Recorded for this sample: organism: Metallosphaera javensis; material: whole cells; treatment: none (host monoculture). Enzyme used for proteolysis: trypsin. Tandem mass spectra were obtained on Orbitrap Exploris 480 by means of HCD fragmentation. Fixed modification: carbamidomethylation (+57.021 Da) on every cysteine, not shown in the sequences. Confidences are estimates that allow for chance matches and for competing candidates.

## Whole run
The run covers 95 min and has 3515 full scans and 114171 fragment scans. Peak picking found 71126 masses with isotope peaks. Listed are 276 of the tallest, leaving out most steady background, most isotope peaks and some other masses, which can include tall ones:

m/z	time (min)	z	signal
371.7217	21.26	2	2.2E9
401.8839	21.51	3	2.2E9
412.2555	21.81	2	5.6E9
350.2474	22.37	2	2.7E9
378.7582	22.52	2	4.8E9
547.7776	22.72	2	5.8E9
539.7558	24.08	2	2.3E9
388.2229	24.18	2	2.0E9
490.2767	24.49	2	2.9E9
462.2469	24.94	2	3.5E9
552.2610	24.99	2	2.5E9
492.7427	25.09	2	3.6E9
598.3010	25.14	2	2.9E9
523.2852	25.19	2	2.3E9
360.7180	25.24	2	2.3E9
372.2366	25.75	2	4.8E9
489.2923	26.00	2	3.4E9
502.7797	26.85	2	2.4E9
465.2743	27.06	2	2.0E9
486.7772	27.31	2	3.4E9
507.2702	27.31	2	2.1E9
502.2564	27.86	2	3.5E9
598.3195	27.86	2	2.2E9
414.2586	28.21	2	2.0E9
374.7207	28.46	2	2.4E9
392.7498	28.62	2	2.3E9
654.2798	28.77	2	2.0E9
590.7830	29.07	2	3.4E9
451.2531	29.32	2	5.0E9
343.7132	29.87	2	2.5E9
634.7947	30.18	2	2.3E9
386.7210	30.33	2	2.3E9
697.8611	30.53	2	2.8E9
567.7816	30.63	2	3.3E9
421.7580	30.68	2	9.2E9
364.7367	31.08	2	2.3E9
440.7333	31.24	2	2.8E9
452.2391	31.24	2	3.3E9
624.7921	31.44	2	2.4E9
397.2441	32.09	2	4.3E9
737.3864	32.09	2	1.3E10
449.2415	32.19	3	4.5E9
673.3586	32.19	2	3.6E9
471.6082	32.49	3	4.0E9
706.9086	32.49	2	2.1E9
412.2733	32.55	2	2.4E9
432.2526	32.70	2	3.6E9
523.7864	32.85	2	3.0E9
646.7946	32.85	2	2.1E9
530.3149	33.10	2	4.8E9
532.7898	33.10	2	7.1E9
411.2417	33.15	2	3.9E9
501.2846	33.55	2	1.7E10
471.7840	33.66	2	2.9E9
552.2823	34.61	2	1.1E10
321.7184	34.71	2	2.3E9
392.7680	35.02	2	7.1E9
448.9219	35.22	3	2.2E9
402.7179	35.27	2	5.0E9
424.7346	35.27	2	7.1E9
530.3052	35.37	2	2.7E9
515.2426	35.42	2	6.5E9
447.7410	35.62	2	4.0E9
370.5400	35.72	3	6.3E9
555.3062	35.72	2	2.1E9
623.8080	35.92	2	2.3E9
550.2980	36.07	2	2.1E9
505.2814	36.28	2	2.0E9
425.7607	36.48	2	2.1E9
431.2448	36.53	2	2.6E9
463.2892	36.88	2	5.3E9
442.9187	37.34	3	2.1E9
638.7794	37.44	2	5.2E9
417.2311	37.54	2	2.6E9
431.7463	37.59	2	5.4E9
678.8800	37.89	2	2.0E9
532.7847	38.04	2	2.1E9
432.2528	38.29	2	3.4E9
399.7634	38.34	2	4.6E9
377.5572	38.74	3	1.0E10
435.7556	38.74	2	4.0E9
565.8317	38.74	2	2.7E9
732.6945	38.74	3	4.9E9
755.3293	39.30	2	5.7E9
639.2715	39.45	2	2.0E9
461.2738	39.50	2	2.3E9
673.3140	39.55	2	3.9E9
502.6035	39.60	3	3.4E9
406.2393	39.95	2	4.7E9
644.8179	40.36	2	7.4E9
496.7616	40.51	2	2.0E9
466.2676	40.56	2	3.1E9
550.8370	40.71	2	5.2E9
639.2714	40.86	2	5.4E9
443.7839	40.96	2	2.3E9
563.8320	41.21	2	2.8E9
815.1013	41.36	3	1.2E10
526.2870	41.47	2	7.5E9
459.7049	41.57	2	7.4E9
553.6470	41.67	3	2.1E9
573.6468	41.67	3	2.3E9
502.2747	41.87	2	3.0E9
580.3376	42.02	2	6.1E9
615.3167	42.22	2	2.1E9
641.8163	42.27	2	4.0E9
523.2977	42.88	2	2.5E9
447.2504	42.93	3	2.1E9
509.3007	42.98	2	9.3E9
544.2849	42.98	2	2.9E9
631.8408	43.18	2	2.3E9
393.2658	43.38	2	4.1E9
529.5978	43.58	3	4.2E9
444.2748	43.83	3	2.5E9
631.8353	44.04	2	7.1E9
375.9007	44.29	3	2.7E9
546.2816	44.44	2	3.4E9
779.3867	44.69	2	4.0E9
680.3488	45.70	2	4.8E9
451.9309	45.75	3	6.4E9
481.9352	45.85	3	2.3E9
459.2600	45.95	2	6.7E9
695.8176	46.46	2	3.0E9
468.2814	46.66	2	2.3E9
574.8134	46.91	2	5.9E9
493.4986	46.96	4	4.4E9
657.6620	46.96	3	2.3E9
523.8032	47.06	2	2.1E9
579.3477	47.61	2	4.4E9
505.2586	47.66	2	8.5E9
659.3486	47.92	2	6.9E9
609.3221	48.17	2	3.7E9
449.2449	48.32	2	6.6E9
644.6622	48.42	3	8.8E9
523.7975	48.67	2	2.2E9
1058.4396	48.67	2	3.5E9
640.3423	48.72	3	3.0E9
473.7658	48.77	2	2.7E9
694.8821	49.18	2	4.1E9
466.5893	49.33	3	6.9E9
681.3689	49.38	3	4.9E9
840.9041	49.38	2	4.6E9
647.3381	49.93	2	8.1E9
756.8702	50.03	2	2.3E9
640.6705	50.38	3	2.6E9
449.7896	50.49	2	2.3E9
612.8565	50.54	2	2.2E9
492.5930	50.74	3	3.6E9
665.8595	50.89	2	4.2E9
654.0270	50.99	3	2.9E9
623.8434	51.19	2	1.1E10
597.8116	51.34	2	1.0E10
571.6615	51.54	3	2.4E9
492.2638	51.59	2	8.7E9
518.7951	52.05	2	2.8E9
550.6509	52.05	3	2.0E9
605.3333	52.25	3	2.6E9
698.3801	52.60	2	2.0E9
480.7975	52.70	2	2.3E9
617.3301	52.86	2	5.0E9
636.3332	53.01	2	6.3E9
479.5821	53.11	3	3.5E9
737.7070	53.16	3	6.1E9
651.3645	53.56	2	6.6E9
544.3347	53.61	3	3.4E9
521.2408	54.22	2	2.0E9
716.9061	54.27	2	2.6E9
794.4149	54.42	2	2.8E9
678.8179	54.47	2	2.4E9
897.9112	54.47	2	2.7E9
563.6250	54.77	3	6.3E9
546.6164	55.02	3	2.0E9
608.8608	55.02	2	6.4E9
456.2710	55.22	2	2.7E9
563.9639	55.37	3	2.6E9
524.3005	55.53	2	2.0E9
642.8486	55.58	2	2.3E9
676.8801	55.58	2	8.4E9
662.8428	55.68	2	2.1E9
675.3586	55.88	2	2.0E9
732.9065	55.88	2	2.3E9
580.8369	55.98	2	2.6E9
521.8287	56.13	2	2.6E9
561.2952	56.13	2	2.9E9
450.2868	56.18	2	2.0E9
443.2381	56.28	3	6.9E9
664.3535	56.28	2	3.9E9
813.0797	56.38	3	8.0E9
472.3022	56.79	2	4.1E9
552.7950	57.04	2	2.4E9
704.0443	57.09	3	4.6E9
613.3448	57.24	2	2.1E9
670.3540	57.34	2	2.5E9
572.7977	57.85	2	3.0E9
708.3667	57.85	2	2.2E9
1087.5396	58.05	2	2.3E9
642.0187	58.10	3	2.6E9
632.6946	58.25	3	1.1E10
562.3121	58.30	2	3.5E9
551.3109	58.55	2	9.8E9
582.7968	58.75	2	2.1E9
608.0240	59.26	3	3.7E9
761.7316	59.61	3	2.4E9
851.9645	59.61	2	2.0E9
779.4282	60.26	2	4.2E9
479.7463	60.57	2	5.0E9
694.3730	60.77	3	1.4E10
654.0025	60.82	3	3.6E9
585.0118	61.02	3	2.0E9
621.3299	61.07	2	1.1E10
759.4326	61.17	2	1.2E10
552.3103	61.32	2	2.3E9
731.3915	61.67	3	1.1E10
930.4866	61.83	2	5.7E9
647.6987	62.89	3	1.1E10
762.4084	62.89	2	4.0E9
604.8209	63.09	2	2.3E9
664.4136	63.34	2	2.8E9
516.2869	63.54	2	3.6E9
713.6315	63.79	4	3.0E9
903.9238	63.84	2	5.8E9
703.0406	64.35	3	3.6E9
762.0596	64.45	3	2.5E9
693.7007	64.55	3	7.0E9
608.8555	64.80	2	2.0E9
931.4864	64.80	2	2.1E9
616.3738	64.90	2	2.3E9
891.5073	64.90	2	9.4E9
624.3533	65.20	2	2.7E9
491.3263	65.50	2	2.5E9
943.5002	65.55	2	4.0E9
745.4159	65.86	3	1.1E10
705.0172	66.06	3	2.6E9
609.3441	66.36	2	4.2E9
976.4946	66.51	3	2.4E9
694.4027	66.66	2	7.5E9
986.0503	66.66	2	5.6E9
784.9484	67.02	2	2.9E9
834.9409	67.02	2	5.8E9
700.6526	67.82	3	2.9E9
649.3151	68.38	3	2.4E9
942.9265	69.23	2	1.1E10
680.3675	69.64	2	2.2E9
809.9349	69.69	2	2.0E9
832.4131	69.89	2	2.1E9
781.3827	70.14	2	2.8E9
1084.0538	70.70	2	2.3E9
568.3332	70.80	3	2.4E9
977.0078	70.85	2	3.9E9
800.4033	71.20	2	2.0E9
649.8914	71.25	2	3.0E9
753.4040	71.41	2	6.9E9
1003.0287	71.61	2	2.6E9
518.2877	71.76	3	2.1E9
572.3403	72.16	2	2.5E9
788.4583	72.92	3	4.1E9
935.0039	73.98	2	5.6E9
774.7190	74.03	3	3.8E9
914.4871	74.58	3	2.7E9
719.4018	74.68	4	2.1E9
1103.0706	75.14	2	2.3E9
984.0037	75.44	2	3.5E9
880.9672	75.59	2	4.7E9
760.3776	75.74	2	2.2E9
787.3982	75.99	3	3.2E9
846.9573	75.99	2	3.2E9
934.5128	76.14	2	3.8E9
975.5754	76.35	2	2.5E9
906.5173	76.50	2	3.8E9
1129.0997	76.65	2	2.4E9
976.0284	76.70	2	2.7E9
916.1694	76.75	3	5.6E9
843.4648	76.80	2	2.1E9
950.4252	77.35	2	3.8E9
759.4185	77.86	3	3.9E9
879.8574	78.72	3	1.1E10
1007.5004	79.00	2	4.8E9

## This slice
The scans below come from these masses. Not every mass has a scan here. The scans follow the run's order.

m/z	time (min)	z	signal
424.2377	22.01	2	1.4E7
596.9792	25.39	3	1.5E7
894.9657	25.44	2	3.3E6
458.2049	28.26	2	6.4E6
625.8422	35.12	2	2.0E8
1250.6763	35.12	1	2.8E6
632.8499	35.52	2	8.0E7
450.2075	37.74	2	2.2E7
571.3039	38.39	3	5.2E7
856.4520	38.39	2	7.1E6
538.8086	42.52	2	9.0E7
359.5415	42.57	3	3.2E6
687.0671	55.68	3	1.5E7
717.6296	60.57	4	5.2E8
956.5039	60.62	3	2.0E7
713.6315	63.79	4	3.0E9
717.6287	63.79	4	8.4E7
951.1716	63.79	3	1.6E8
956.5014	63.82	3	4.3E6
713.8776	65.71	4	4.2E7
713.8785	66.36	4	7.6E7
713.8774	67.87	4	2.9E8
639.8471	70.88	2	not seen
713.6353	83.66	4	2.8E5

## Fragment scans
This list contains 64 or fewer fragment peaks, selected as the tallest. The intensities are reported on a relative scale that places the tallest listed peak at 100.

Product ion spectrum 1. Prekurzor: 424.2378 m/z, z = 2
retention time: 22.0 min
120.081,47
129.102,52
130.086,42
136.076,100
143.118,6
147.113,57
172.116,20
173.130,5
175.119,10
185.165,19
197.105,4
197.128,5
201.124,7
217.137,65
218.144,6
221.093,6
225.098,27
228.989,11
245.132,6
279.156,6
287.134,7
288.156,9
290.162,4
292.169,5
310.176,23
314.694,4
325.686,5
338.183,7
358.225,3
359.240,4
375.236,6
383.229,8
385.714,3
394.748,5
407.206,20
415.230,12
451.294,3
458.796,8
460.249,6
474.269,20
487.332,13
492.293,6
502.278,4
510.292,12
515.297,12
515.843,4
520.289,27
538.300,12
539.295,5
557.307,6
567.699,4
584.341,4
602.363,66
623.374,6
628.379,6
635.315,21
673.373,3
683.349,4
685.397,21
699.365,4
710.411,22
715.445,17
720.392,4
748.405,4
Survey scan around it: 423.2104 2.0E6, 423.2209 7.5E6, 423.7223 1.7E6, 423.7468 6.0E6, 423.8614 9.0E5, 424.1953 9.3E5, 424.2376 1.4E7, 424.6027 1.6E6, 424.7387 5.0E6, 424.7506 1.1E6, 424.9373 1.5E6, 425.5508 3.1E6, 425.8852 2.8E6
Peptide candidates:
1. HSISLYK - very strong
Peak assignments: y1-H2O+ (129.10), y1-NH3+ (130.09), imm. Y (136.08), y1+ (147.11), a2+ (197.11), b2+ (225.10), SIS internal (288.16), y2+ (310.18), b3+ (338.18), b4-H2O+ (407.21), precursor-H2O++ (415.23), y4+ (510.29), b5-H2O+ (520.29), b5+ (538.30), y5+ (623.37), b6-H2O+ (683.35), y6+ (710.41)

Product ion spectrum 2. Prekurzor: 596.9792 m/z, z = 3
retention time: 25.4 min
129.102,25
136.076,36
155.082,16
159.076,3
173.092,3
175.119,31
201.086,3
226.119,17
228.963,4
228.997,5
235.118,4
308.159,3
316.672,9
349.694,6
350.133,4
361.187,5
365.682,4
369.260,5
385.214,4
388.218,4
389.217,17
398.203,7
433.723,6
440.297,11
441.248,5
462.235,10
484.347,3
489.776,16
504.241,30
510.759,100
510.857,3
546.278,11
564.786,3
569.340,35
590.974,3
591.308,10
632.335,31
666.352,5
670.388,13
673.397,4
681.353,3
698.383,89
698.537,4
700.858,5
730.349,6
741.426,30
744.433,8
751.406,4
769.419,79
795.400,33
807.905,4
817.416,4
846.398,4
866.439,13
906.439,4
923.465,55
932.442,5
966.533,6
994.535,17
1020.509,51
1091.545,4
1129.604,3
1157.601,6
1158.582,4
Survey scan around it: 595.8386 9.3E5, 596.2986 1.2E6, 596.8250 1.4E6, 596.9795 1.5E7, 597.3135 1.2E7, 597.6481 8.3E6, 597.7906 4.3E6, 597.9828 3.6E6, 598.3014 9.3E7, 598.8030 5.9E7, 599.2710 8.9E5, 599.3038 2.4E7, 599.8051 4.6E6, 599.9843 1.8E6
Peptide candidates:
1. RVIAEEAPGAYKDVDR - very strong
Peak assignments: imm. Y (136.08), PG internal (155.08), AE-CO internal (173.09), y1+ (175.12), AE internal (201.09), APG internal (226.12), y5-NH3++ (308.16), y5++ (316.67), b6++ (349.69), b3+ (369.26), b7++ (385.21), y3+ (389.22), y6++ (398.20), y7++ (433.72), b4+ (440.30), y8++ (462.24), y4+ (504.24), y9++ (510.76), y10++ (546.28), b5+ (569.34), precursor-H2O+++ (590.97), precursor-NH3+++ (591.31), y5+ (632.34), a6+ (670.39), b6-NH3+ (681.35), b6+ (698.38), b13++ (700.86), a7+ (741.43), b7-H2O+ (751.41), b7+ (769.42), y6+ (795.40), b15++ (807.91), y7+ (866.44), y8-NH3+ (906.44), y8+ (923.47), a10+ (966.53), b10+ (994.54), y9+ (1020.51), y10+ (1091.55), a11+ (1129.60), b11+ (1157.60)

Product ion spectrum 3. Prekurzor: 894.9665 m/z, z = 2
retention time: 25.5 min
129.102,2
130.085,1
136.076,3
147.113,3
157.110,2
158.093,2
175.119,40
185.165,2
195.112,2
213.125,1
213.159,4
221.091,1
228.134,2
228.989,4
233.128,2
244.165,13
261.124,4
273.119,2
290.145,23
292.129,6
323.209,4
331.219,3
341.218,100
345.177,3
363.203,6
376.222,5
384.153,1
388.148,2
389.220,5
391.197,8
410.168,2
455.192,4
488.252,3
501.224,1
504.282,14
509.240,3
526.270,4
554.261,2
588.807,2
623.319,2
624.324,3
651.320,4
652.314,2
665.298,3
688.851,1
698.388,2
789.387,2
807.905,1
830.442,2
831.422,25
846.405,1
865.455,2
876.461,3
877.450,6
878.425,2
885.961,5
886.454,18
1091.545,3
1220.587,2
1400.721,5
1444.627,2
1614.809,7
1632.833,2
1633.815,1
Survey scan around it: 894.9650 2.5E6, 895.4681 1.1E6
Same neutral mass as scan 2, in a different charge state and at about the same time. Recurring here: that scan's b6+, b15++, y1+, y3+ and y10+.
Peptide candidates:
1. RVIAEEAPGAYKDVDR - strong
Peak assignments: imm. Y (136.08), y1-H2O+ (157.11), y1-NH3+ (158.09), y1+ (175.12), y2-NH3+ (273.12), y2+ (290.15), GAY internal (292.13), AYK internal (363.20), y3+ (389.22), b6+ (698.39), b15++ (807.91), precursor-H2O++ (885.96), precursor-NH3++ (886.45), y10+ (1091.55), y11+ (1220.59), b13+ (1400.72), b15+ (1614.81), y15+ (1632.83)

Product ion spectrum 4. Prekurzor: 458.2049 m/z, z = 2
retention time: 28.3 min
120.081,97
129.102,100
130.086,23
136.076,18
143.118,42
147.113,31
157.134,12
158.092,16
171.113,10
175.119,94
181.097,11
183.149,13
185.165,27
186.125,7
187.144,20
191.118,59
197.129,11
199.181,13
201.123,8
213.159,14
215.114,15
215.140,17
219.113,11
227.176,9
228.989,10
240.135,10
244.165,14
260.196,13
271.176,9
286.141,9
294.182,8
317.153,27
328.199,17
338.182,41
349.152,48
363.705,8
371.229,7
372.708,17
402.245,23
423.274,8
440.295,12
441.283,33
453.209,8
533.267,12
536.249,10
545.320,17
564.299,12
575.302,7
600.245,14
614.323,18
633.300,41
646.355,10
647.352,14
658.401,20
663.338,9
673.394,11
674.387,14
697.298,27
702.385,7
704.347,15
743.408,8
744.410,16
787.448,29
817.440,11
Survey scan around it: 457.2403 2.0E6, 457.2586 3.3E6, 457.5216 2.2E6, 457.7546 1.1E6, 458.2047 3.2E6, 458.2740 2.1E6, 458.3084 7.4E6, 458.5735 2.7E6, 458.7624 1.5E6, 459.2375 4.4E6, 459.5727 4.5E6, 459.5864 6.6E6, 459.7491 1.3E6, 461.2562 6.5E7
Peptide candidates:
1. AFPM(ox)DYR - very strong
Peak assignments: imm. F (120.08), imm. Y (136.08), y1-NH3+ (158.09), y1+ (175.12), a2+ (191.12), b2+ (219.11), y5-CH4SO++ (317.15), y2+ (338.18), y5++ (349.15), y3+ (453.21), y4-CH4SO+ (536.25), y4+ (600.25), y5-CH4SO+ (633.30), y5+ (697.30)

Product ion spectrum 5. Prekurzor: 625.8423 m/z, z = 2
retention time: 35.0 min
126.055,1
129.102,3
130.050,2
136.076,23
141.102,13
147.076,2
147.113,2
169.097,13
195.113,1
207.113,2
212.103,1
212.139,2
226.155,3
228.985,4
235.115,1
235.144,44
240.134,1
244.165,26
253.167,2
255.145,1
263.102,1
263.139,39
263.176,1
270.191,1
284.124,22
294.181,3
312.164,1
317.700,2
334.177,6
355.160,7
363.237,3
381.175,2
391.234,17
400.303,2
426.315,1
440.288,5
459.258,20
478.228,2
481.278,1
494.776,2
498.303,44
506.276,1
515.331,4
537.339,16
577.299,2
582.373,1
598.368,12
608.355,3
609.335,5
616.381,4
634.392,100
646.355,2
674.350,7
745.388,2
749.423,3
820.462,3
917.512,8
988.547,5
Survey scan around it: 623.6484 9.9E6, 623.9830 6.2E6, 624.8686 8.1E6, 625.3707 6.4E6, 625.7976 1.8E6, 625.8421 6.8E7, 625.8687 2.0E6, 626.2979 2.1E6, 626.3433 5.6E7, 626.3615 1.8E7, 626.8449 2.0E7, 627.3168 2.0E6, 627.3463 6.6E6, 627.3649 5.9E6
Peptide candidates:
1. VYAPADPPPVPK - very strong
Peak assignments: y1-H2O+ (129.10), imm. Y (136.08), AP-CO internal (141.10), y1+ (147.11), AP internal (169.10), PP internal (195.11), y2-H2O+ (226.16), a2+ (235.14), APA internal (240.13), y2+ (244.17), b2+ (263.14), PAD internal (284.12), PPV internal (294.18), y6++ (317.70), b3+ (334.18), APAD internal (355.16), PADP internal (381.18), PPPV internal (391.23), y4+ (440.29), y9++ (459.26), PADPP internal (478.23), y10++ (494.78), y5+ (537.34), y6+ (634.39), y7+ (749.42), y8+ (820.46), y9+ (917.51), y10+ (988.55)

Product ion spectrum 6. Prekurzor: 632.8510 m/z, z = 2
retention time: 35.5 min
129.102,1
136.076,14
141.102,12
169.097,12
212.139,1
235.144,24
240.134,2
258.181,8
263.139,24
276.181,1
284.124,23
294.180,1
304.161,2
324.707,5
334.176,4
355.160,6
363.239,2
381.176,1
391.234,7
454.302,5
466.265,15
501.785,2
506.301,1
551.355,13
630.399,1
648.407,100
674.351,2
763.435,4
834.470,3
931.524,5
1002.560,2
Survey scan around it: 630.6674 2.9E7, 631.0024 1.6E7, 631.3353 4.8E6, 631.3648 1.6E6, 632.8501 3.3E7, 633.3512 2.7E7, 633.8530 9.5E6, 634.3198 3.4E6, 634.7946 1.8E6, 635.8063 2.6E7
Peptide candidates: no confident match

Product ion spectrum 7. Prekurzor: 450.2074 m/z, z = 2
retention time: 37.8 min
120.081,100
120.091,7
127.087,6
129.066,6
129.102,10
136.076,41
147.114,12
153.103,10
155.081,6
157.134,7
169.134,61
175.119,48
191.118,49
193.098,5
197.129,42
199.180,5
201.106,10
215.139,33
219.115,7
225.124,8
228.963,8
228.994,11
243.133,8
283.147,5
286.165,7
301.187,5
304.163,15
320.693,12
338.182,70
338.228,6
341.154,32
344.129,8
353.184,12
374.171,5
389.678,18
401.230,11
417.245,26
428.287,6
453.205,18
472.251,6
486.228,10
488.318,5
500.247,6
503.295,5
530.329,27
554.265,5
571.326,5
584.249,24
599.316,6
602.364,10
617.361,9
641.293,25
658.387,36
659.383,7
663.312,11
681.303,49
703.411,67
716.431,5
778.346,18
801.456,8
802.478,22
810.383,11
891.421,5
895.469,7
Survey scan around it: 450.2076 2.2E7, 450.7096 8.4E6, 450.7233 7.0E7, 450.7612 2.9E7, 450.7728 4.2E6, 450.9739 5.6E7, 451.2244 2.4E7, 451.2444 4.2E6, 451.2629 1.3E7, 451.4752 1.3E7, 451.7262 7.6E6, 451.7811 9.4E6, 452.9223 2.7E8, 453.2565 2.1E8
Against scan 4, the neutral mass is about 16.00 Da lighter. The peaks in common include scan 4's b2+, y1+, y2+ and y3+. Moved by the same mass, divided by the ion's charge: that scan's y4+ to 584.25, y5+ to 681.30, y5++ to 341.15.
Peptide candidates:
1. AFPMDYR - very strong
Peak assignments: imm. F (120.08), imm. Y (136.08), y1+ (175.12), a2+ (191.12), b2+ (219.12), y2+ (338.18), y5++ (341.15), PMD internal (344.13), y3+ (453.21), y4+ (584.25), y5+ (681.30)

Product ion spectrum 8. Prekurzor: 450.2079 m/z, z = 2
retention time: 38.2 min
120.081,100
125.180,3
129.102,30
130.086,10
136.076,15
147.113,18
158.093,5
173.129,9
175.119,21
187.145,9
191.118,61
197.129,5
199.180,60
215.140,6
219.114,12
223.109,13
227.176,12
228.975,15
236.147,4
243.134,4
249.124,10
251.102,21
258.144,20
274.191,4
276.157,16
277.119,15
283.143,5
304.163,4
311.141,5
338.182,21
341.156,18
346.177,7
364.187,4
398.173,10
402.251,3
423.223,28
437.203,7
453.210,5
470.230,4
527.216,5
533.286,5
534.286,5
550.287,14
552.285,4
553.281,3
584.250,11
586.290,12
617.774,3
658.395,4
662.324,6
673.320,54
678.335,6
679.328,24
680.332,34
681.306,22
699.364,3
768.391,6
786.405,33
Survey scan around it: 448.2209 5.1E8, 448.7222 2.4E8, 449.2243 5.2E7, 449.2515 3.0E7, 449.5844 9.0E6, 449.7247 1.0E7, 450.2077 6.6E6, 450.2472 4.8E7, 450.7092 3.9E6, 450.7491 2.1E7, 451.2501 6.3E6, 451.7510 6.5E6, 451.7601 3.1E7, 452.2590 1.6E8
The same precursor as scan 7 and at about the same time. Recurring here: scan 7's b2+, y1+, y2+, y3+, y4+, y5+ and y5++.
Peptide candidates:
1. AFPMDYR - very strong
Peak assignments: imm. F (120.08), imm. Y (136.08), y1-NH3+ (158.09), y1+ (175.12), a2+ (191.12), b2+ (219.11), y2+ (338.18), y5++ (341.16), y3+ (453.21), y4+ (584.25), y5+ (681.31)

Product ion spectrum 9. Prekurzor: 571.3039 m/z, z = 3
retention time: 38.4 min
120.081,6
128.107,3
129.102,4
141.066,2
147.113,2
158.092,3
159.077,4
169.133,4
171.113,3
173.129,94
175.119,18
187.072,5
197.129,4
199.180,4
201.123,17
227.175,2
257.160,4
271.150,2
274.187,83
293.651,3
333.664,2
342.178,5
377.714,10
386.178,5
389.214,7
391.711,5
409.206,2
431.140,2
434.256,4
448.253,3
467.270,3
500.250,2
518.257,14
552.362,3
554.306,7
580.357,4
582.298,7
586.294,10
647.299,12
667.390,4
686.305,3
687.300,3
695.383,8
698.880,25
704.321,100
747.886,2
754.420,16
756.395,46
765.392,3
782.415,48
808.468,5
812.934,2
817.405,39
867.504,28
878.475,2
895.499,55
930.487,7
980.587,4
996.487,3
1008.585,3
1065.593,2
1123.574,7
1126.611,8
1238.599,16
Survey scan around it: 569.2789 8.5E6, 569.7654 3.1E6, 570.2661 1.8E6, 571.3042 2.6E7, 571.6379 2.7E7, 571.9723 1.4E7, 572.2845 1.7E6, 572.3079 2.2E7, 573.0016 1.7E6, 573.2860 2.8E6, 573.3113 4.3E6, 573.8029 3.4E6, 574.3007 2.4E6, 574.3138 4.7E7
Peptide candidates:
1. SLDNRPVIIGEEDVR - very strong
Peak assignments: y1-NH3+ (158.09), GE-CO internal (159.08), PV-CO internal (169.13), IG internal (171.11), a2+ (173.13), y1+ (175.12), GE internal (187.07), PV internal (197.13), II-CO internal (199.18), b2+ (201.12), II internal (227.18), y2-NH3+ (257.16), NR internal (271.15), y2+ (274.19), b5++ (293.65), b6-NH3++ (333.66), b6++ (342.18), DNR internal (386.18), y3+ (389.21), b7++ (391.71), y7++ (409.21), GEED internal (431.14), b8++ (448.25), NRPV internal (467.27), y4-H2O+ (500.25), y4+ (518.26), b5+ (586.29), y5+ (647.30), y6-H2O+ (686.31), y6-NH3+ (687.30), y12++ (698.88), y6+ (704.32), y13-NH3++ (747.89), a7+ (754.42), y13++ (756.40), b7-NH3+ (765.39), b7+ (782.42), y14++ (812.93), y7+ (817.41), a8+ (867.50), b8-NH3+ (878.48), b8+ (895.50), y8+ (930.49), a9+ (980.59), b9+ (1008.59), y10+ (1126.61)

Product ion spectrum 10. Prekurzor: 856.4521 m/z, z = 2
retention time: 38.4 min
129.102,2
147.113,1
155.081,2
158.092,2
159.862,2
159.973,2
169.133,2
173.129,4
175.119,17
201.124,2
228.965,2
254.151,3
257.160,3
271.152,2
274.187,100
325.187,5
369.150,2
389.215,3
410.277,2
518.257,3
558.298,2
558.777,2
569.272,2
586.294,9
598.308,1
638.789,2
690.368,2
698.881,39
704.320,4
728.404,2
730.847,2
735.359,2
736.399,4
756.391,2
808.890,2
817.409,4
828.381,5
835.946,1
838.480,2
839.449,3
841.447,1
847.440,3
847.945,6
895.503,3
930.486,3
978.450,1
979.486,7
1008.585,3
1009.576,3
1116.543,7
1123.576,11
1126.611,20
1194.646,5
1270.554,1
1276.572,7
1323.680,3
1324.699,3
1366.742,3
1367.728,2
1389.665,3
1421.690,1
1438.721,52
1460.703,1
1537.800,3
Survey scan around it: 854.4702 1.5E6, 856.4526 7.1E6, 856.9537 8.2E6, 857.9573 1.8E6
Same neutral mass as scan 9, in a different charge state and at about the same time. The peaks in common include scan 9's y3+, y4+, y6+, y7+, y8+, y10+, y12++ and y13++.
Peptide candidates:
1. SLDNRPVIIGEEDVR - very strong
Peak assignments: y1-NH3+ (158.09), a2+ (173.13), y1+ (175.12), b2+ (201.12), y2-NH3+ (257.16), NR internal (271.15), y2+ (274.19), y3+ (389.22), y4+ (518.26), a5+ (558.30), b5-NH3+ (569.27), b5+ (586.29), y12-NH3++ (690.37), y12++ (698.88), y6+ (704.32), y13++ (756.39), y7+ (817.41), precursor-H2O++ (847.44), precursor-NH3++ (847.95), b8+ (895.50), y8+ (930.49), b9+ (1008.59), y10+ (1126.61), b11+ (1194.65), b12+ (1323.68), b13-NH3+ (1421.69), b13+ (1438.72), b14+ (1537.80)

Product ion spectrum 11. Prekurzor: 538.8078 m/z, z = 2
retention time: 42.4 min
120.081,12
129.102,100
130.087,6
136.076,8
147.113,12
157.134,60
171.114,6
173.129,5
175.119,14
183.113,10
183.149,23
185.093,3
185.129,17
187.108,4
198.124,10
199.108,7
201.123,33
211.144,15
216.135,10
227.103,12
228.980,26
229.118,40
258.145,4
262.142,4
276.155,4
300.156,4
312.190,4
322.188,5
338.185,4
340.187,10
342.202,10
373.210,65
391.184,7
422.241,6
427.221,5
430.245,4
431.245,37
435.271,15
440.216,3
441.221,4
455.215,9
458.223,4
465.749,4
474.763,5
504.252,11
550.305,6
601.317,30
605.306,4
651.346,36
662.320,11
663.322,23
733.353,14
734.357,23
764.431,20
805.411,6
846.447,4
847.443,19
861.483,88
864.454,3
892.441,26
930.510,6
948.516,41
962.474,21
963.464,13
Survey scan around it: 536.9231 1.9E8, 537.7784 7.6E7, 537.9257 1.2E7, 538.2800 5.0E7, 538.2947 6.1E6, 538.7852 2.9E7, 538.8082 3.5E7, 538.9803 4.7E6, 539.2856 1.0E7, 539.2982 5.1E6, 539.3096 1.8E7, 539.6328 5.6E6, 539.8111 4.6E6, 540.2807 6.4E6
Peptide candidates:
1. KSPLTDLFR - very strong
Peak assignments: imm. F (120.08), y1+ (175.12), b2-H2O+ (198.12), b2-NH3+ (199.11), b2+ (216.14), PLT internal (312.19), y2+ (322.19), y7-H2O++ (422.24), PLTD internal (427.22), y7++ (431.25), y3+ (435.27), y8++ (474.76), y5+ (651.35), y6+ (764.43), y7+ (861.48), y8-H2O+ (930.51), y8+ (948.52)

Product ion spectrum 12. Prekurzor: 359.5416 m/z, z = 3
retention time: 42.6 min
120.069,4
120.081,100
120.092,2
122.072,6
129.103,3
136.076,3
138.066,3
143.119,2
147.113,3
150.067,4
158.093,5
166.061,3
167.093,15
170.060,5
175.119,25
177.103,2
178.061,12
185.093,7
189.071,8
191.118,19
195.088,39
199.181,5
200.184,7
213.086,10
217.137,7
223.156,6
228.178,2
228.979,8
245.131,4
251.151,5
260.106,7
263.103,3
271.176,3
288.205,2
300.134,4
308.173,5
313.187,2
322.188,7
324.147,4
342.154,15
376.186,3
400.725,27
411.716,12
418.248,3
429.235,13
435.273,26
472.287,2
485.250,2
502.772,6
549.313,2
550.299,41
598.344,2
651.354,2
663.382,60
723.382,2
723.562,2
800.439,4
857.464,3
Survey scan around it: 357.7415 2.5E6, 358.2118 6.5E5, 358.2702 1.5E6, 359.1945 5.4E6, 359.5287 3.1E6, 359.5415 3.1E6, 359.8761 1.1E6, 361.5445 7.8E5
Same neutral mass as scan 11, in a different charge state and at about the same time. The peaks in common include scan 11's y1+, y2+ and y3+.
Peptide candidates:
1. KSPLTDLFR - very strong
Peak assignments: imm. F (120.08), y1-NH3+ (158.09), y1+ (175.12), b3+ (313.19), y2+ (322.19), DLF internal (376.19), y3-NH3+ (418.25), y3+ (435.27), y4+ (550.30)

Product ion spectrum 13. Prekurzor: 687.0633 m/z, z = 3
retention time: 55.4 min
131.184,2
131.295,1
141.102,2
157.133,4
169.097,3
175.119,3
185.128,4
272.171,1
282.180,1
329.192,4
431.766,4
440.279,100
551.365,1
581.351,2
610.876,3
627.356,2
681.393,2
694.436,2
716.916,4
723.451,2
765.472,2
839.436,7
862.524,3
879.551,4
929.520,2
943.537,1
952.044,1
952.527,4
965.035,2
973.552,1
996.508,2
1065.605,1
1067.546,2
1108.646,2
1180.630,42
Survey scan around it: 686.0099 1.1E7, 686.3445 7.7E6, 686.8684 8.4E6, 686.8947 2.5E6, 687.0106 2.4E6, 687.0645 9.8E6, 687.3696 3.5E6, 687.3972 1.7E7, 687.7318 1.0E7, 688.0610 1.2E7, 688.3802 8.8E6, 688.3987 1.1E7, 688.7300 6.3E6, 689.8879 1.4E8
Peptide candidates:
1. IAATNRPDIIDPALLRPGR - weak
2. IAATNRPDILDPALLRPGR - weak
Mass alone cannot separate the I and L versions.
Peak assignments (first sequence): PA-CO internal (141.10), a2+ (157.13), PA internal (169.10), y1+ (175.12), b2+ (185.13), PAL internal (282.18), y3+ (329.19), y8-NH3++ (431.77), y8++ (440.28), PALLR internal (551.37), y5-NH3+ (581.35), y11++ (610.88), b6+ (627.36), precursor-NH3+++ (681.39), y6-NH3+ (694.44), y13++ (716.92), y7-NH3+ (765.47), b8+ (839.44), y8-NH3+ (862.52), y8+ (879.55), y17-NH3++ (929.52), b9+ (952.53), y18-NH3++ (965.04), y18++ (973.55), b10+ (1065.61), b11+ (1180.63)

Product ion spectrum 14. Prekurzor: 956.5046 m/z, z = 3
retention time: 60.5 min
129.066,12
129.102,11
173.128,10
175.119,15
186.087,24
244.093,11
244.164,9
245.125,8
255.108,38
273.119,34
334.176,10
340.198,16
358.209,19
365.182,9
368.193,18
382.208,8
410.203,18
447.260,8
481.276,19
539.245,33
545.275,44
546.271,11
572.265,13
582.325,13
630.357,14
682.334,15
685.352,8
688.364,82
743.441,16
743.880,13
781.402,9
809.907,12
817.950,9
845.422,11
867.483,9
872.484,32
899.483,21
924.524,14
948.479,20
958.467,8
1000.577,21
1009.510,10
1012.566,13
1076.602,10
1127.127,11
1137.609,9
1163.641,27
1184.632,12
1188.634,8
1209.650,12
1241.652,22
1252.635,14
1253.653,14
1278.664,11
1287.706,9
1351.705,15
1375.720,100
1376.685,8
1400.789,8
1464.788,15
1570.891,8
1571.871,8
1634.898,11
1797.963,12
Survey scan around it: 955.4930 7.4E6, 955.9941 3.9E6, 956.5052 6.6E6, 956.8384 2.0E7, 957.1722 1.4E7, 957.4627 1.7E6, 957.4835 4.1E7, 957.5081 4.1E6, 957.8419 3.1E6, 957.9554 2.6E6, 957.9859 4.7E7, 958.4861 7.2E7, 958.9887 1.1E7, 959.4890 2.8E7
Peptide candidates:
1. AGGSINDTQLIYGIIVDKEVVHPGM(ox)PK - very strong
Peak assignments: b2+ (129.07), y1-H2O+ (129.10), b3+ (186.09), y2+ (244.16), a4+ (245.13), b4-H2O+ (255.11), b4+ (273.12), IYG internal (334.18), b5-H2O+ (368.19), LIYG internal (447.26), y5-CH4SO+ (481.28), y5+ (545.28), y6+ (682.33), y7+ (781.40), y15++ (817.95), y16-CH4SO++ (867.48), y16++ (899.48), y9+ (1009.51), y18++ (1012.57), y19++ (1076.60), y20++ (1127.13), y10+ (1137.61), y21++ (1184.63), y11-CH4SO+ (1188.63), y22-CH4SO++ (1209.65), y22++ (1241.65), y11+ (1252.64), y12-CH4SO+ (1287.71), y12+ (1351.71), y13-CH4SO+ (1400.79), y13+ (1464.79), y15-CH4SO+ (1570.89), y15+ (1634.90), y16+ (1797.96)

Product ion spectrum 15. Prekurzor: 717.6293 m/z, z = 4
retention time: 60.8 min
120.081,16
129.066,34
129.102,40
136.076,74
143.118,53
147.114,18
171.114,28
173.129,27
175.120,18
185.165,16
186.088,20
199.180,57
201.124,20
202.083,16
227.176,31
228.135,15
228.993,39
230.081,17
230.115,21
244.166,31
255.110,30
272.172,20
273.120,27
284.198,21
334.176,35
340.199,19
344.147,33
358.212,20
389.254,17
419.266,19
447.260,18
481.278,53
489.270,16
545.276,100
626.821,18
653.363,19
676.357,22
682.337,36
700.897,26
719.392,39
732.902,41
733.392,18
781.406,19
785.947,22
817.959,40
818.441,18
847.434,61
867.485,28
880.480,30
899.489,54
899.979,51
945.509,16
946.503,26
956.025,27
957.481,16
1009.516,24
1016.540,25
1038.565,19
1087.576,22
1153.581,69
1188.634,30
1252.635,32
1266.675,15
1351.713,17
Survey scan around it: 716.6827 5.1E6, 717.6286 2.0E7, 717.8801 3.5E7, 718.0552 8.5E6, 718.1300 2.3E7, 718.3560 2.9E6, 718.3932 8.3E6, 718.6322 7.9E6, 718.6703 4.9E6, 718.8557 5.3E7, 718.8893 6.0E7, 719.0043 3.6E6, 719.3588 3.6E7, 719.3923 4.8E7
The same neutral mass as scan 14, at another charge and at about the same time. The peaks in common include scan 14's y5+, y6+, y7+, y9+, y11+, y12+, y15++ and y16++.
Peptide candidates:
1. AGGSINDTQLIYGIIVDKEVVHPGM(ox)PK - very strong
Peak assignments: b2+ (129.07), y1-H2O+ (129.10), imm. Y (136.08), y1+ (147.11), b3+ (186.09), GGS internal (202.08), y2+ (244.17), b4-H2O+ (255.11), b4+ (273.12), GII internal (284.20), IYG internal (334.18), LIYG internal (447.26), y5-CH4SO+ (481.28), y5+ (545.28), y11++ (626.82), y12++ (676.36), y6+ (682.34), y13-CH4SO++ (700.90), y13++ (732.90), y7+ (781.41), y15++ (817.96), y16-CH4SO++ (867.49), y8+ (880.48), y16++ (899.49), y17++ (956.03), b10+ (957.48), y9+ (1009.52), y11-CH4SO+ (1188.63), y11+ (1252.64), y12+ (1351.71)

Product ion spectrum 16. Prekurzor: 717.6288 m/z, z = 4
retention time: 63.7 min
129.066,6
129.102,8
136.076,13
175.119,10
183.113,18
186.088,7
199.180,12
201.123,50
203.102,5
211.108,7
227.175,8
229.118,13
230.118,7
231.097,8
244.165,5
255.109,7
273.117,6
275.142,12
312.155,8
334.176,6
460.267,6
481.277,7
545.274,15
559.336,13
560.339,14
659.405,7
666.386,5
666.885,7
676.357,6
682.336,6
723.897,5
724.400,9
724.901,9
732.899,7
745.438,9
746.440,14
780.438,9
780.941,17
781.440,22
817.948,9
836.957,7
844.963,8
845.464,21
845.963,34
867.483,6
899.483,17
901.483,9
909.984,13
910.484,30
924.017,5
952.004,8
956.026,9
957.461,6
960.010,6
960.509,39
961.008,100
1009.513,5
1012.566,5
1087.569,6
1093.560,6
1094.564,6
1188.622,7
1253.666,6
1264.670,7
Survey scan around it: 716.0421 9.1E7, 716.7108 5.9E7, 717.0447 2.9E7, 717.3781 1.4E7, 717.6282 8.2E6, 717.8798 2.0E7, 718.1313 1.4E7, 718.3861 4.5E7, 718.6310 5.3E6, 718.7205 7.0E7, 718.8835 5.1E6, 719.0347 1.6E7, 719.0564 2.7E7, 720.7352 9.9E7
Same precursor as scan 15, but 3 min later. The peaks in common include that scan's y5+, y6+, y9+, y12++, y13++, y15++, y16++ and y17++.
Peptide candidates:
1. AGGSINDTQLIYGIIVDKEVVHPGM(ox)PK - very strong
Peak assignments: b2+ (129.07), y1-H2O+ (129.10), imm. Y (136.08), b3+ (186.09), y2+ (244.17), b4-H2O+ (255.11), b4+ (273.12), IYG internal (334.18), y5-CH4SO+ (481.28), y5+ (545.27), y12++ (676.36), y6+ (682.34), y13-H2O++ (723.90), y13++ (732.90), y14-H2O++ (780.44), y14-H2O++ 13C (780.94), y14-H2O++ 13C2 (781.44), y15++ (817.95), y16-CH4SO++ (867.48), y16++ (899.48), y17++ (956.03), b10+ (957.46), y9+ (1009.51), y18++ (1012.57)

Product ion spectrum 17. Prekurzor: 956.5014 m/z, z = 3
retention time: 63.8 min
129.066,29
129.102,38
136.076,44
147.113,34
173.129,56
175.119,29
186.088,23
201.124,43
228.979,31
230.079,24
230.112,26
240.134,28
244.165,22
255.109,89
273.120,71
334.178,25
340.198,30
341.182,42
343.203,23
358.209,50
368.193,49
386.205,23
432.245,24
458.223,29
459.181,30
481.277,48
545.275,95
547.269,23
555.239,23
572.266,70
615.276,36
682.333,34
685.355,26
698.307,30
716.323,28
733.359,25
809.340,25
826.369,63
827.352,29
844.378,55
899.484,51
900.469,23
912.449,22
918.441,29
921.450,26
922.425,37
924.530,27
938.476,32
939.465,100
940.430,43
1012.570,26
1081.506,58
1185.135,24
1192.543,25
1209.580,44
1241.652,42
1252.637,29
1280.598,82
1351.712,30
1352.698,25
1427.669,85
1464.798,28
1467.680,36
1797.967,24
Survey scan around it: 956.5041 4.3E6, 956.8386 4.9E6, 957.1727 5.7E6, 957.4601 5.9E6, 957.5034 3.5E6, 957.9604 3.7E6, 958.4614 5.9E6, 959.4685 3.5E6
The same neutral mass as scan 16, at another charge and at about the same time. Recurring here: that scan's b2+, b3+, b4+, y2+, y5+, y6+, y16++ and y18++.
Peptide candidates:
1. AGGSINDTQLIYGIIVDKEVVHPGM(ox)PK - very strong
Peak assignments: b2+ (129.07), y1-H2O+ (129.10), imm. Y (136.08), y1+ (147.11), SI-CO internal (173.13), b3+ (186.09), SI internal (201.12), ND internal (230.08), TQ internal (230.11), y2+ (244.17), b4-H2O+ (255.11), b4+ (273.12), IYG internal (334.18), a5+ (358.21), b5-H2O+ (368.19), b5+ (386.21), DTQL internal (458.22), NDTQ internal (459.18), y5-CH4SO+ (481.28), y5+ (545.28), b7+ (615.28), y6+ (682.33), b8-H2O+ (698.31), b8+ (716.32), b9-H2O+ (826.37), b9-NH3+ (827.35), b9+ (844.38), y16++ (899.48), b10-H2O+ (939.47), b10-NH3+ (940.43), y18++ (1012.57), y22++ (1241.65), y11+ (1252.64), y12+ (1351.71), b26-NH3++ (1352.70), y13+ (1464.80), y16+ (1797.97)

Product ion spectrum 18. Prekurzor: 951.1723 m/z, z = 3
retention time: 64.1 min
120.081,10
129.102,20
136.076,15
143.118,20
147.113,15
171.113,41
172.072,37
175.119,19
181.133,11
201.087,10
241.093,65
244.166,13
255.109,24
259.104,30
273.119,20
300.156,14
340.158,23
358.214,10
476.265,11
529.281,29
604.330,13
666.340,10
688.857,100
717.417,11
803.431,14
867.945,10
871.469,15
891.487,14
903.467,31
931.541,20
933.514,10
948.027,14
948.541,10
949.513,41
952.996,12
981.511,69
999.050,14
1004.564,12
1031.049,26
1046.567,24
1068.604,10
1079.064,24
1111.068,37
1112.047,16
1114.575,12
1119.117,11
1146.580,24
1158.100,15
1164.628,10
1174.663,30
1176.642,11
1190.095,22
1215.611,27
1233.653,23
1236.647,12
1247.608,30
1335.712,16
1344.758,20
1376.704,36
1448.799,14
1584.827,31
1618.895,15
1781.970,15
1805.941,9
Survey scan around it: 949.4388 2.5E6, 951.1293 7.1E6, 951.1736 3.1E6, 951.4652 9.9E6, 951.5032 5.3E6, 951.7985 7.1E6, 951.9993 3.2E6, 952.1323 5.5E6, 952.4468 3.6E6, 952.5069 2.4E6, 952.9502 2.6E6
Compared with scan 17, this peptide measures about 15.99 Da lighter. The peaks in common include that scan's b4+, y1+ and y2+. Shifted by that mass: that scan's y5+ to 529.28, y6+ to 666.34, y11+ to 1236.65, y12+ to 1335.71, y13+ to 1448.80.
Peptide candidates:
1. AGGSINDTQLIYGIIVDKEVVHPGMPK - very strong
Peak assignments: y1-H2O+ (129.10), imm. Y (136.08), y1+ (147.11), y2+ (244.17), b4-H2O+ (255.11), b4+ (273.12), y5+ (529.28), y6+ (666.34), y16++ (891.49), y17++ (948.03), y18++ (1004.56), y19++ (1068.60), y20++ (1119.12), y21++ (1176.64), b12-H2O+ (1215.61), y22++ (1233.65), y11+ (1236.65), y12+ (1335.71), y13+ (1448.80), y15+ (1618.90), y16+ (1781.97)

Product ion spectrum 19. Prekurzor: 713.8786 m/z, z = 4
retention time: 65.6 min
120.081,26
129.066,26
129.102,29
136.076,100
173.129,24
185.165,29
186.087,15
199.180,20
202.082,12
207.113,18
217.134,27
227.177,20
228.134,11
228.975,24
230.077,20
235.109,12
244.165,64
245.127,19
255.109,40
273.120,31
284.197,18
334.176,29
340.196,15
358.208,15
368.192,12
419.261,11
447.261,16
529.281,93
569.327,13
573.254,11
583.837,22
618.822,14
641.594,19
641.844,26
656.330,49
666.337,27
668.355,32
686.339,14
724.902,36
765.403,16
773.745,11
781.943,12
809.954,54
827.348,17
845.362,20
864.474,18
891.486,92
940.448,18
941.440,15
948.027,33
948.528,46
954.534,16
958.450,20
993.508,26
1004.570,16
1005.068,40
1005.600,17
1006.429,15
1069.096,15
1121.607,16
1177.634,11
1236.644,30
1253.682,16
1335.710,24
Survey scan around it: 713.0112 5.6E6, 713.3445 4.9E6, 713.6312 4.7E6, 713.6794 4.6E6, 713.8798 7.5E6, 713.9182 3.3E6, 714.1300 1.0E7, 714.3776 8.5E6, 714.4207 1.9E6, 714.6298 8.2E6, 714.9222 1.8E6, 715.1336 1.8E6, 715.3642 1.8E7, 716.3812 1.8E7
Against scan 18, this peptide measures about 0.99 Da heavier. Shared peaks include that scan's y2+, y5+, y6+, y11+, y12+, y16++, y17++ and y18++. Moved by the same mass, divided by the ion's charge: scan 18's y19++ to 1069.10.
Peptide candidates:
1. AGGSINDTQ(deam)LIYGIIVDKEVVHPGMPK - weak
2. AGGSIN(deam)DTQLIYGIIVDKEVVHPGMPK - very weak
The peaks do not settle the modification site.
Peak assignments (first sequence): b2+ (129.07), y1-H2O+ (129.10), imm. Y (136.08), b3+ (186.09), LI-CO internal (199.18), GGS internal (202.08), LI internal (227.18), IN internal (228.13), ND internal (230.08), y2+ (244.17), b4-H2O+ (255.11), b4+ (273.12), GII internal (284.20), IYG internal (334.18), b5-H2O+ (368.19), LIYG internal (447.26), y5+ (529.28), y11++ (618.82), y6+ (666.34), y12++ (668.36), y13++ (724.90), y7+ (765.40), y15++ (809.95), b9-H2O+ (827.35), b9+ (845.36), y8+ (864.47), y16++ (891.49), b10-H2O+ (940.45), y17++ (948.03), y17++ 13C (948.53), b10+ (958.45), y9+ (993.51), y18++ (1004.57), y19++ (1069.10), y10+ (1121.61), y11+ (1236.64), y12+ (1335.71)

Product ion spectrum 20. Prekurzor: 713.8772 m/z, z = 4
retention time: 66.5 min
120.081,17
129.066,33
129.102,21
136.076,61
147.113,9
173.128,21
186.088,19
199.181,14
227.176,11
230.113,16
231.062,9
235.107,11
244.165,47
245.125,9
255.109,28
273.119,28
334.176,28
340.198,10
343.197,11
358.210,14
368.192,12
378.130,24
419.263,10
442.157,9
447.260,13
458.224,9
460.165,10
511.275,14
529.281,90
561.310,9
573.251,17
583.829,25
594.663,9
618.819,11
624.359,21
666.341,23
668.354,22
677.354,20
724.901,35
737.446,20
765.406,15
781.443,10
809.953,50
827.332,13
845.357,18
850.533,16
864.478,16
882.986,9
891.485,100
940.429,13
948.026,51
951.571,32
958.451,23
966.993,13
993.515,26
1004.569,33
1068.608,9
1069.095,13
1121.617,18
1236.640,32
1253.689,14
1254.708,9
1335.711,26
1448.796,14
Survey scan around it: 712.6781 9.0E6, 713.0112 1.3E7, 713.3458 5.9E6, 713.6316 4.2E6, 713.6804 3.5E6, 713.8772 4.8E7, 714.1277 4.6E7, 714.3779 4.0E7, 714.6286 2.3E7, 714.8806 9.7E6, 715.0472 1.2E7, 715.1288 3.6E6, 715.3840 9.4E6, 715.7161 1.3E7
Compared with scan 18, the neutral mass is about 0.98 Da heavier. Shared peaks include that scan's y6+, y11+, y12+, y13+, y16++, y17++, y18++ and y19++.
Peptide candidates:
1. AGGSIN(deam)DTQLIYGIIVDKEVVHPGMPK - weak
2. AGGSINDTQ(deam)LIYGIIVDKEVVHPGMPK - weak
The peaks do not settle the modification site.
Peak assignments (first sequence): b2+ (129.07), y1-H2O+ (129.10), imm. Y (136.08), y1+ (147.11), b3+ (186.09), LI-CO internal (199.18), LI internal (227.18), TQ internal (230.11), N(deam)D internal (231.06), y2+ (244.17), a4+ (245.13), b4-H2O+ (255.11), b4+ (273.12), IYG internal (334.18), TQL internal (343.20), b5-H2O+ (368.19), LIYG internal (447.26), DTQL internal (458.22), N(deam)DTQ internal (460.17), y5+ (529.28), y10++ (561.31), y16+++ (594.66), y11++ (618.82), y6+ (666.34), y12++ (668.35), y13++ (724.90), y7+ (765.41), y14++ (781.44), y15++ (809.95), b9+ (845.36), y8+ (864.48), y16++ (891.49), b10-H2O+ (940.43), y17++ (948.03), b10+ (958.45), y9+ (993.52), y18++ (1004.57), y19++ (1068.61), y10+ (1121.62), y11+ (1236.64), y12+ (1335.71), y13+ (1448.80)

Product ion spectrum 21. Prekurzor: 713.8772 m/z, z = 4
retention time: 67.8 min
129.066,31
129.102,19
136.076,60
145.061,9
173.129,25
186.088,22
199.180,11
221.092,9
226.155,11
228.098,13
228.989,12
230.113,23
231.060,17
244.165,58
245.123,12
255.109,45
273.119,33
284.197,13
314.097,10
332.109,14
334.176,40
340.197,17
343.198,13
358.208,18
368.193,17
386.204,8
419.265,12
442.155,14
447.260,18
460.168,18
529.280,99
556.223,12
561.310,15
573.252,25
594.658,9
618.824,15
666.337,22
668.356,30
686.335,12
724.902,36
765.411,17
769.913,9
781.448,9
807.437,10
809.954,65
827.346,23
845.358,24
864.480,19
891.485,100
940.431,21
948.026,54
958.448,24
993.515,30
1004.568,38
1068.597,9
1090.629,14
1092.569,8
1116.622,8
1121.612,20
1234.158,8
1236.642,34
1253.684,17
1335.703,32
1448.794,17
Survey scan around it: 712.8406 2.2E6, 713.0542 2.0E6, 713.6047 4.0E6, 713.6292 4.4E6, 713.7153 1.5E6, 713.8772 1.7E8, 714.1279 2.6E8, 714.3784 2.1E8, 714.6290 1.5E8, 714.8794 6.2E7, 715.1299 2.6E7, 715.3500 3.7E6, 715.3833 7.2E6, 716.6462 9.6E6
Against scan 18, this peptide measures about 0.98 Da heavier. Recurring here: scan 18's y6+, y11+, y12+, y13+, y16++, y17++, y18++ and y19++. Shifted by that mass, divided by the ion's charge: that scan's y22++ to 1234.16.
Peptide candidates:
1. AGGSIN(deam)DTQLIYGIIVDKEVVHPGMPK - strong
2. AGGSINDTQ(deam)LIYGIIVDKEVVHPGMPK - very weak
The peaks do not settle the modification site.
Peak assignments (first sequence): b2+ (129.07), y1-H2O+ (129.10), imm. Y (136.08), GS internal (145.06), b3+ (186.09), YG internal (221.09), y2-H2O+ (226.16), TQ internal (230.11), N(deam)D internal (231.06), y2+ (244.17), a4+ (245.12), b4-H2O+ (255.11), b4+ (273.12), GII internal (284.20), N(deam)DT-H2O internal (314.10), N(deam)DT internal (332.11), IYG internal (334.18), TQL internal (343.20), a5+ (358.21), b5-H2O+ (368.19), b5+ (386.20), LIYG internal (447.26), N(deam)DTQ internal (460.17), y5+ (529.28), y10++ (561.31), y16+++ (594.66), y11++ (618.82), y6+ (666.34), y12++ (668.36), y13++ (724.90), y7+ (765.41), y14++ (781.45), y15++ (809.95), b9-H2O+ (827.35), b9+ (845.36), y8+ (864.48), y16++ (891.49), b10-H2O+ (940.43), y17++ (948.03), b10+ (958.45), y9+ (993.52), y18++ (1004.57), y19++ (1068.60), y10+ (1121.61), y22++ (1234.16), y11+ (1236.64), y12+ (1335.70), y13+ (1448.79)

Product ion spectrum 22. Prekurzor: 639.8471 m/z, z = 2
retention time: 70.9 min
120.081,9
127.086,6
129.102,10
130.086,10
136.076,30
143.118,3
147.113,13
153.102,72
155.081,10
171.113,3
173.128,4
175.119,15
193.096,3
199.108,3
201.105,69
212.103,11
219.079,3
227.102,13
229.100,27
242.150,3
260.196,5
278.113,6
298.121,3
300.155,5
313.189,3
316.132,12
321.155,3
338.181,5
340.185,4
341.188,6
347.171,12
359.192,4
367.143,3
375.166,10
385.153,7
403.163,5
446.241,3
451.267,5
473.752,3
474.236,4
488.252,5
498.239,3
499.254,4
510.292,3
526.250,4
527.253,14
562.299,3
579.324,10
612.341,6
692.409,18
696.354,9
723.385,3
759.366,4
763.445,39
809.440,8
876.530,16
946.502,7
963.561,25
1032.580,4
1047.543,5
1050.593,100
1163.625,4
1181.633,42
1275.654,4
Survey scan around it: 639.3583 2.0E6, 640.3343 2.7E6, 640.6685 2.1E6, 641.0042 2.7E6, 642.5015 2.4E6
Peptide candidates:
1. PMSSLALQLYR - very strong
Peak assignments: imm. Y (136.08), y1+ (175.12), a2+ (201.11), MS internal (219.08), b2+ (229.10), LQ internal (242.15), b3-H2O+ (298.12), ALQ internal (313.19), b3+ (316.13), y2-NH3+ (321.16), y2+ (338.18), SSLA internal (359.19), a4+ (375.17), b4-H2O+ (385.15), b4+ (403.16), y3+ (451.27), b5-H2O+ (498.24), y4-NH3+ (562.30), y4+ (579.32), y5+ (692.41), y6+ (763.45), y7+ (876.53), y8+ (963.56), y9-H2O+ (1032.58), y9+ (1050.59), y10-H2O+ (1163.63), y10+ (1181.63)

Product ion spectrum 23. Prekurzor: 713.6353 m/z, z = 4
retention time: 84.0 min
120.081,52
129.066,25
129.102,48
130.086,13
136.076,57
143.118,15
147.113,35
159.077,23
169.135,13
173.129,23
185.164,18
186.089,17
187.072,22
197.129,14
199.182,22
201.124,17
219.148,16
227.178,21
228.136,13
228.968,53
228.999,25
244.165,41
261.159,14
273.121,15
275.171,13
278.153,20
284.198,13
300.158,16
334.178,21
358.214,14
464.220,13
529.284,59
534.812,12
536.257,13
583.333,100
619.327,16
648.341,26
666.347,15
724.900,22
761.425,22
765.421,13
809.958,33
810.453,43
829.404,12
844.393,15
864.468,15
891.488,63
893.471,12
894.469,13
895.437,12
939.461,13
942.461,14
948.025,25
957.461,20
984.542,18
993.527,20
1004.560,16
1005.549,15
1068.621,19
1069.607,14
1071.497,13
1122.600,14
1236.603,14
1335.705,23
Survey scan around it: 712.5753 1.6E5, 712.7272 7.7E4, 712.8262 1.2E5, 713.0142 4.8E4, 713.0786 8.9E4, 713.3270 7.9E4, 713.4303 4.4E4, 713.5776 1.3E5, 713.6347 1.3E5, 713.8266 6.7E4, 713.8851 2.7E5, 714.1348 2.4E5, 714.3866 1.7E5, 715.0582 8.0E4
The same neutral mass as scan 18, in a different charge state, but 20 min later. The peaks in common include that scan's y1+, y2+, y5+, y6+, y12+, y16++, y17++ and y18++.
Peptide candidates:
1. AGGSINDTQLIYGIIVDKEVVHPGMPK - strong
Peak assignments: b2+ (129.07), y1-H2O+ (129.10), y1-NH3+ (130.09), imm. Y (136.08), y1+ (147.11), b3+ (186.09), y2+ (244.17), b4+ (273.12), GII internal (284.20), IYG internal (334.18), y5+ (529.28), y6+ (666.35), y13++ (724.90), y7+ (765.42), y15++ (809.96), y15++ 13C (810.45), b9+ (844.39), y8+ (864.47), y16++ (891.49), b10-H2O+ (939.46), y17++ (948.03), b10+ (957.46), y9+ (993.53), y18++ (1004.56), y12+ (1335.71)

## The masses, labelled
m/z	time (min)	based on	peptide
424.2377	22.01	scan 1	HSISLYK
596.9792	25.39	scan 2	RVIAEEAPGAYKDVDR
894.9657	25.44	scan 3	RVIAEEAPGAYKDVDR
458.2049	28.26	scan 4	AFPM(ox)DYR
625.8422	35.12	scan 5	VYAPADPPPVPK
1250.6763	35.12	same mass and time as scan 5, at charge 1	VYAPADPPPVPK
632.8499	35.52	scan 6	not assigned
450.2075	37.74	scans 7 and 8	AFPMDYR
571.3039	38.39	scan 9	SLDNRPVIIGEEDVR
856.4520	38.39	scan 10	SLDNRPVIIGEEDVR
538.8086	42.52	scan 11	KSPLTDLFR
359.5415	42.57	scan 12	KSPLTDLFR
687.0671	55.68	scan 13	IAATNRPDIIDPALLRPGR (I or L uncertain)
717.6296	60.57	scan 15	AGGSINDTQLIYGIIVDKEVVHPGM(ox)PK
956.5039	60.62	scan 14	AGGSINDTQLIYGIIVDKEVVHPGM(ox)PK
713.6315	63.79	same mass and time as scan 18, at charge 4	AGGSINDTQLIYGIIVDKEVVHPGMPK
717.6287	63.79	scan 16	AGGSINDTQLIYGIIVDKEVVHPGM(ox)PK
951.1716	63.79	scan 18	AGGSINDTQLIYGIIVDKEVVHPGMPK
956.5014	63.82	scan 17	AGGSINDTQLIYGIIVDKEVVHPGM(ox)PK
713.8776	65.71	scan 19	AGGSINDTQ(deam)LIYGIIVDKEVVHPGMPK (site uncertain)
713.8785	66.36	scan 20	AGGSIN(deam)DTQLIYGIIVDKEVVHPGMPK (site uncertain)
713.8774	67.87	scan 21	AGGSIN(deam)DTQLIYGIIVDKEVVHPGMPK (site uncertain)
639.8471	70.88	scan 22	PMSSLALQLYR
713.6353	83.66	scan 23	AGGSINDTQLIYGIIVDKEVVHPGMPK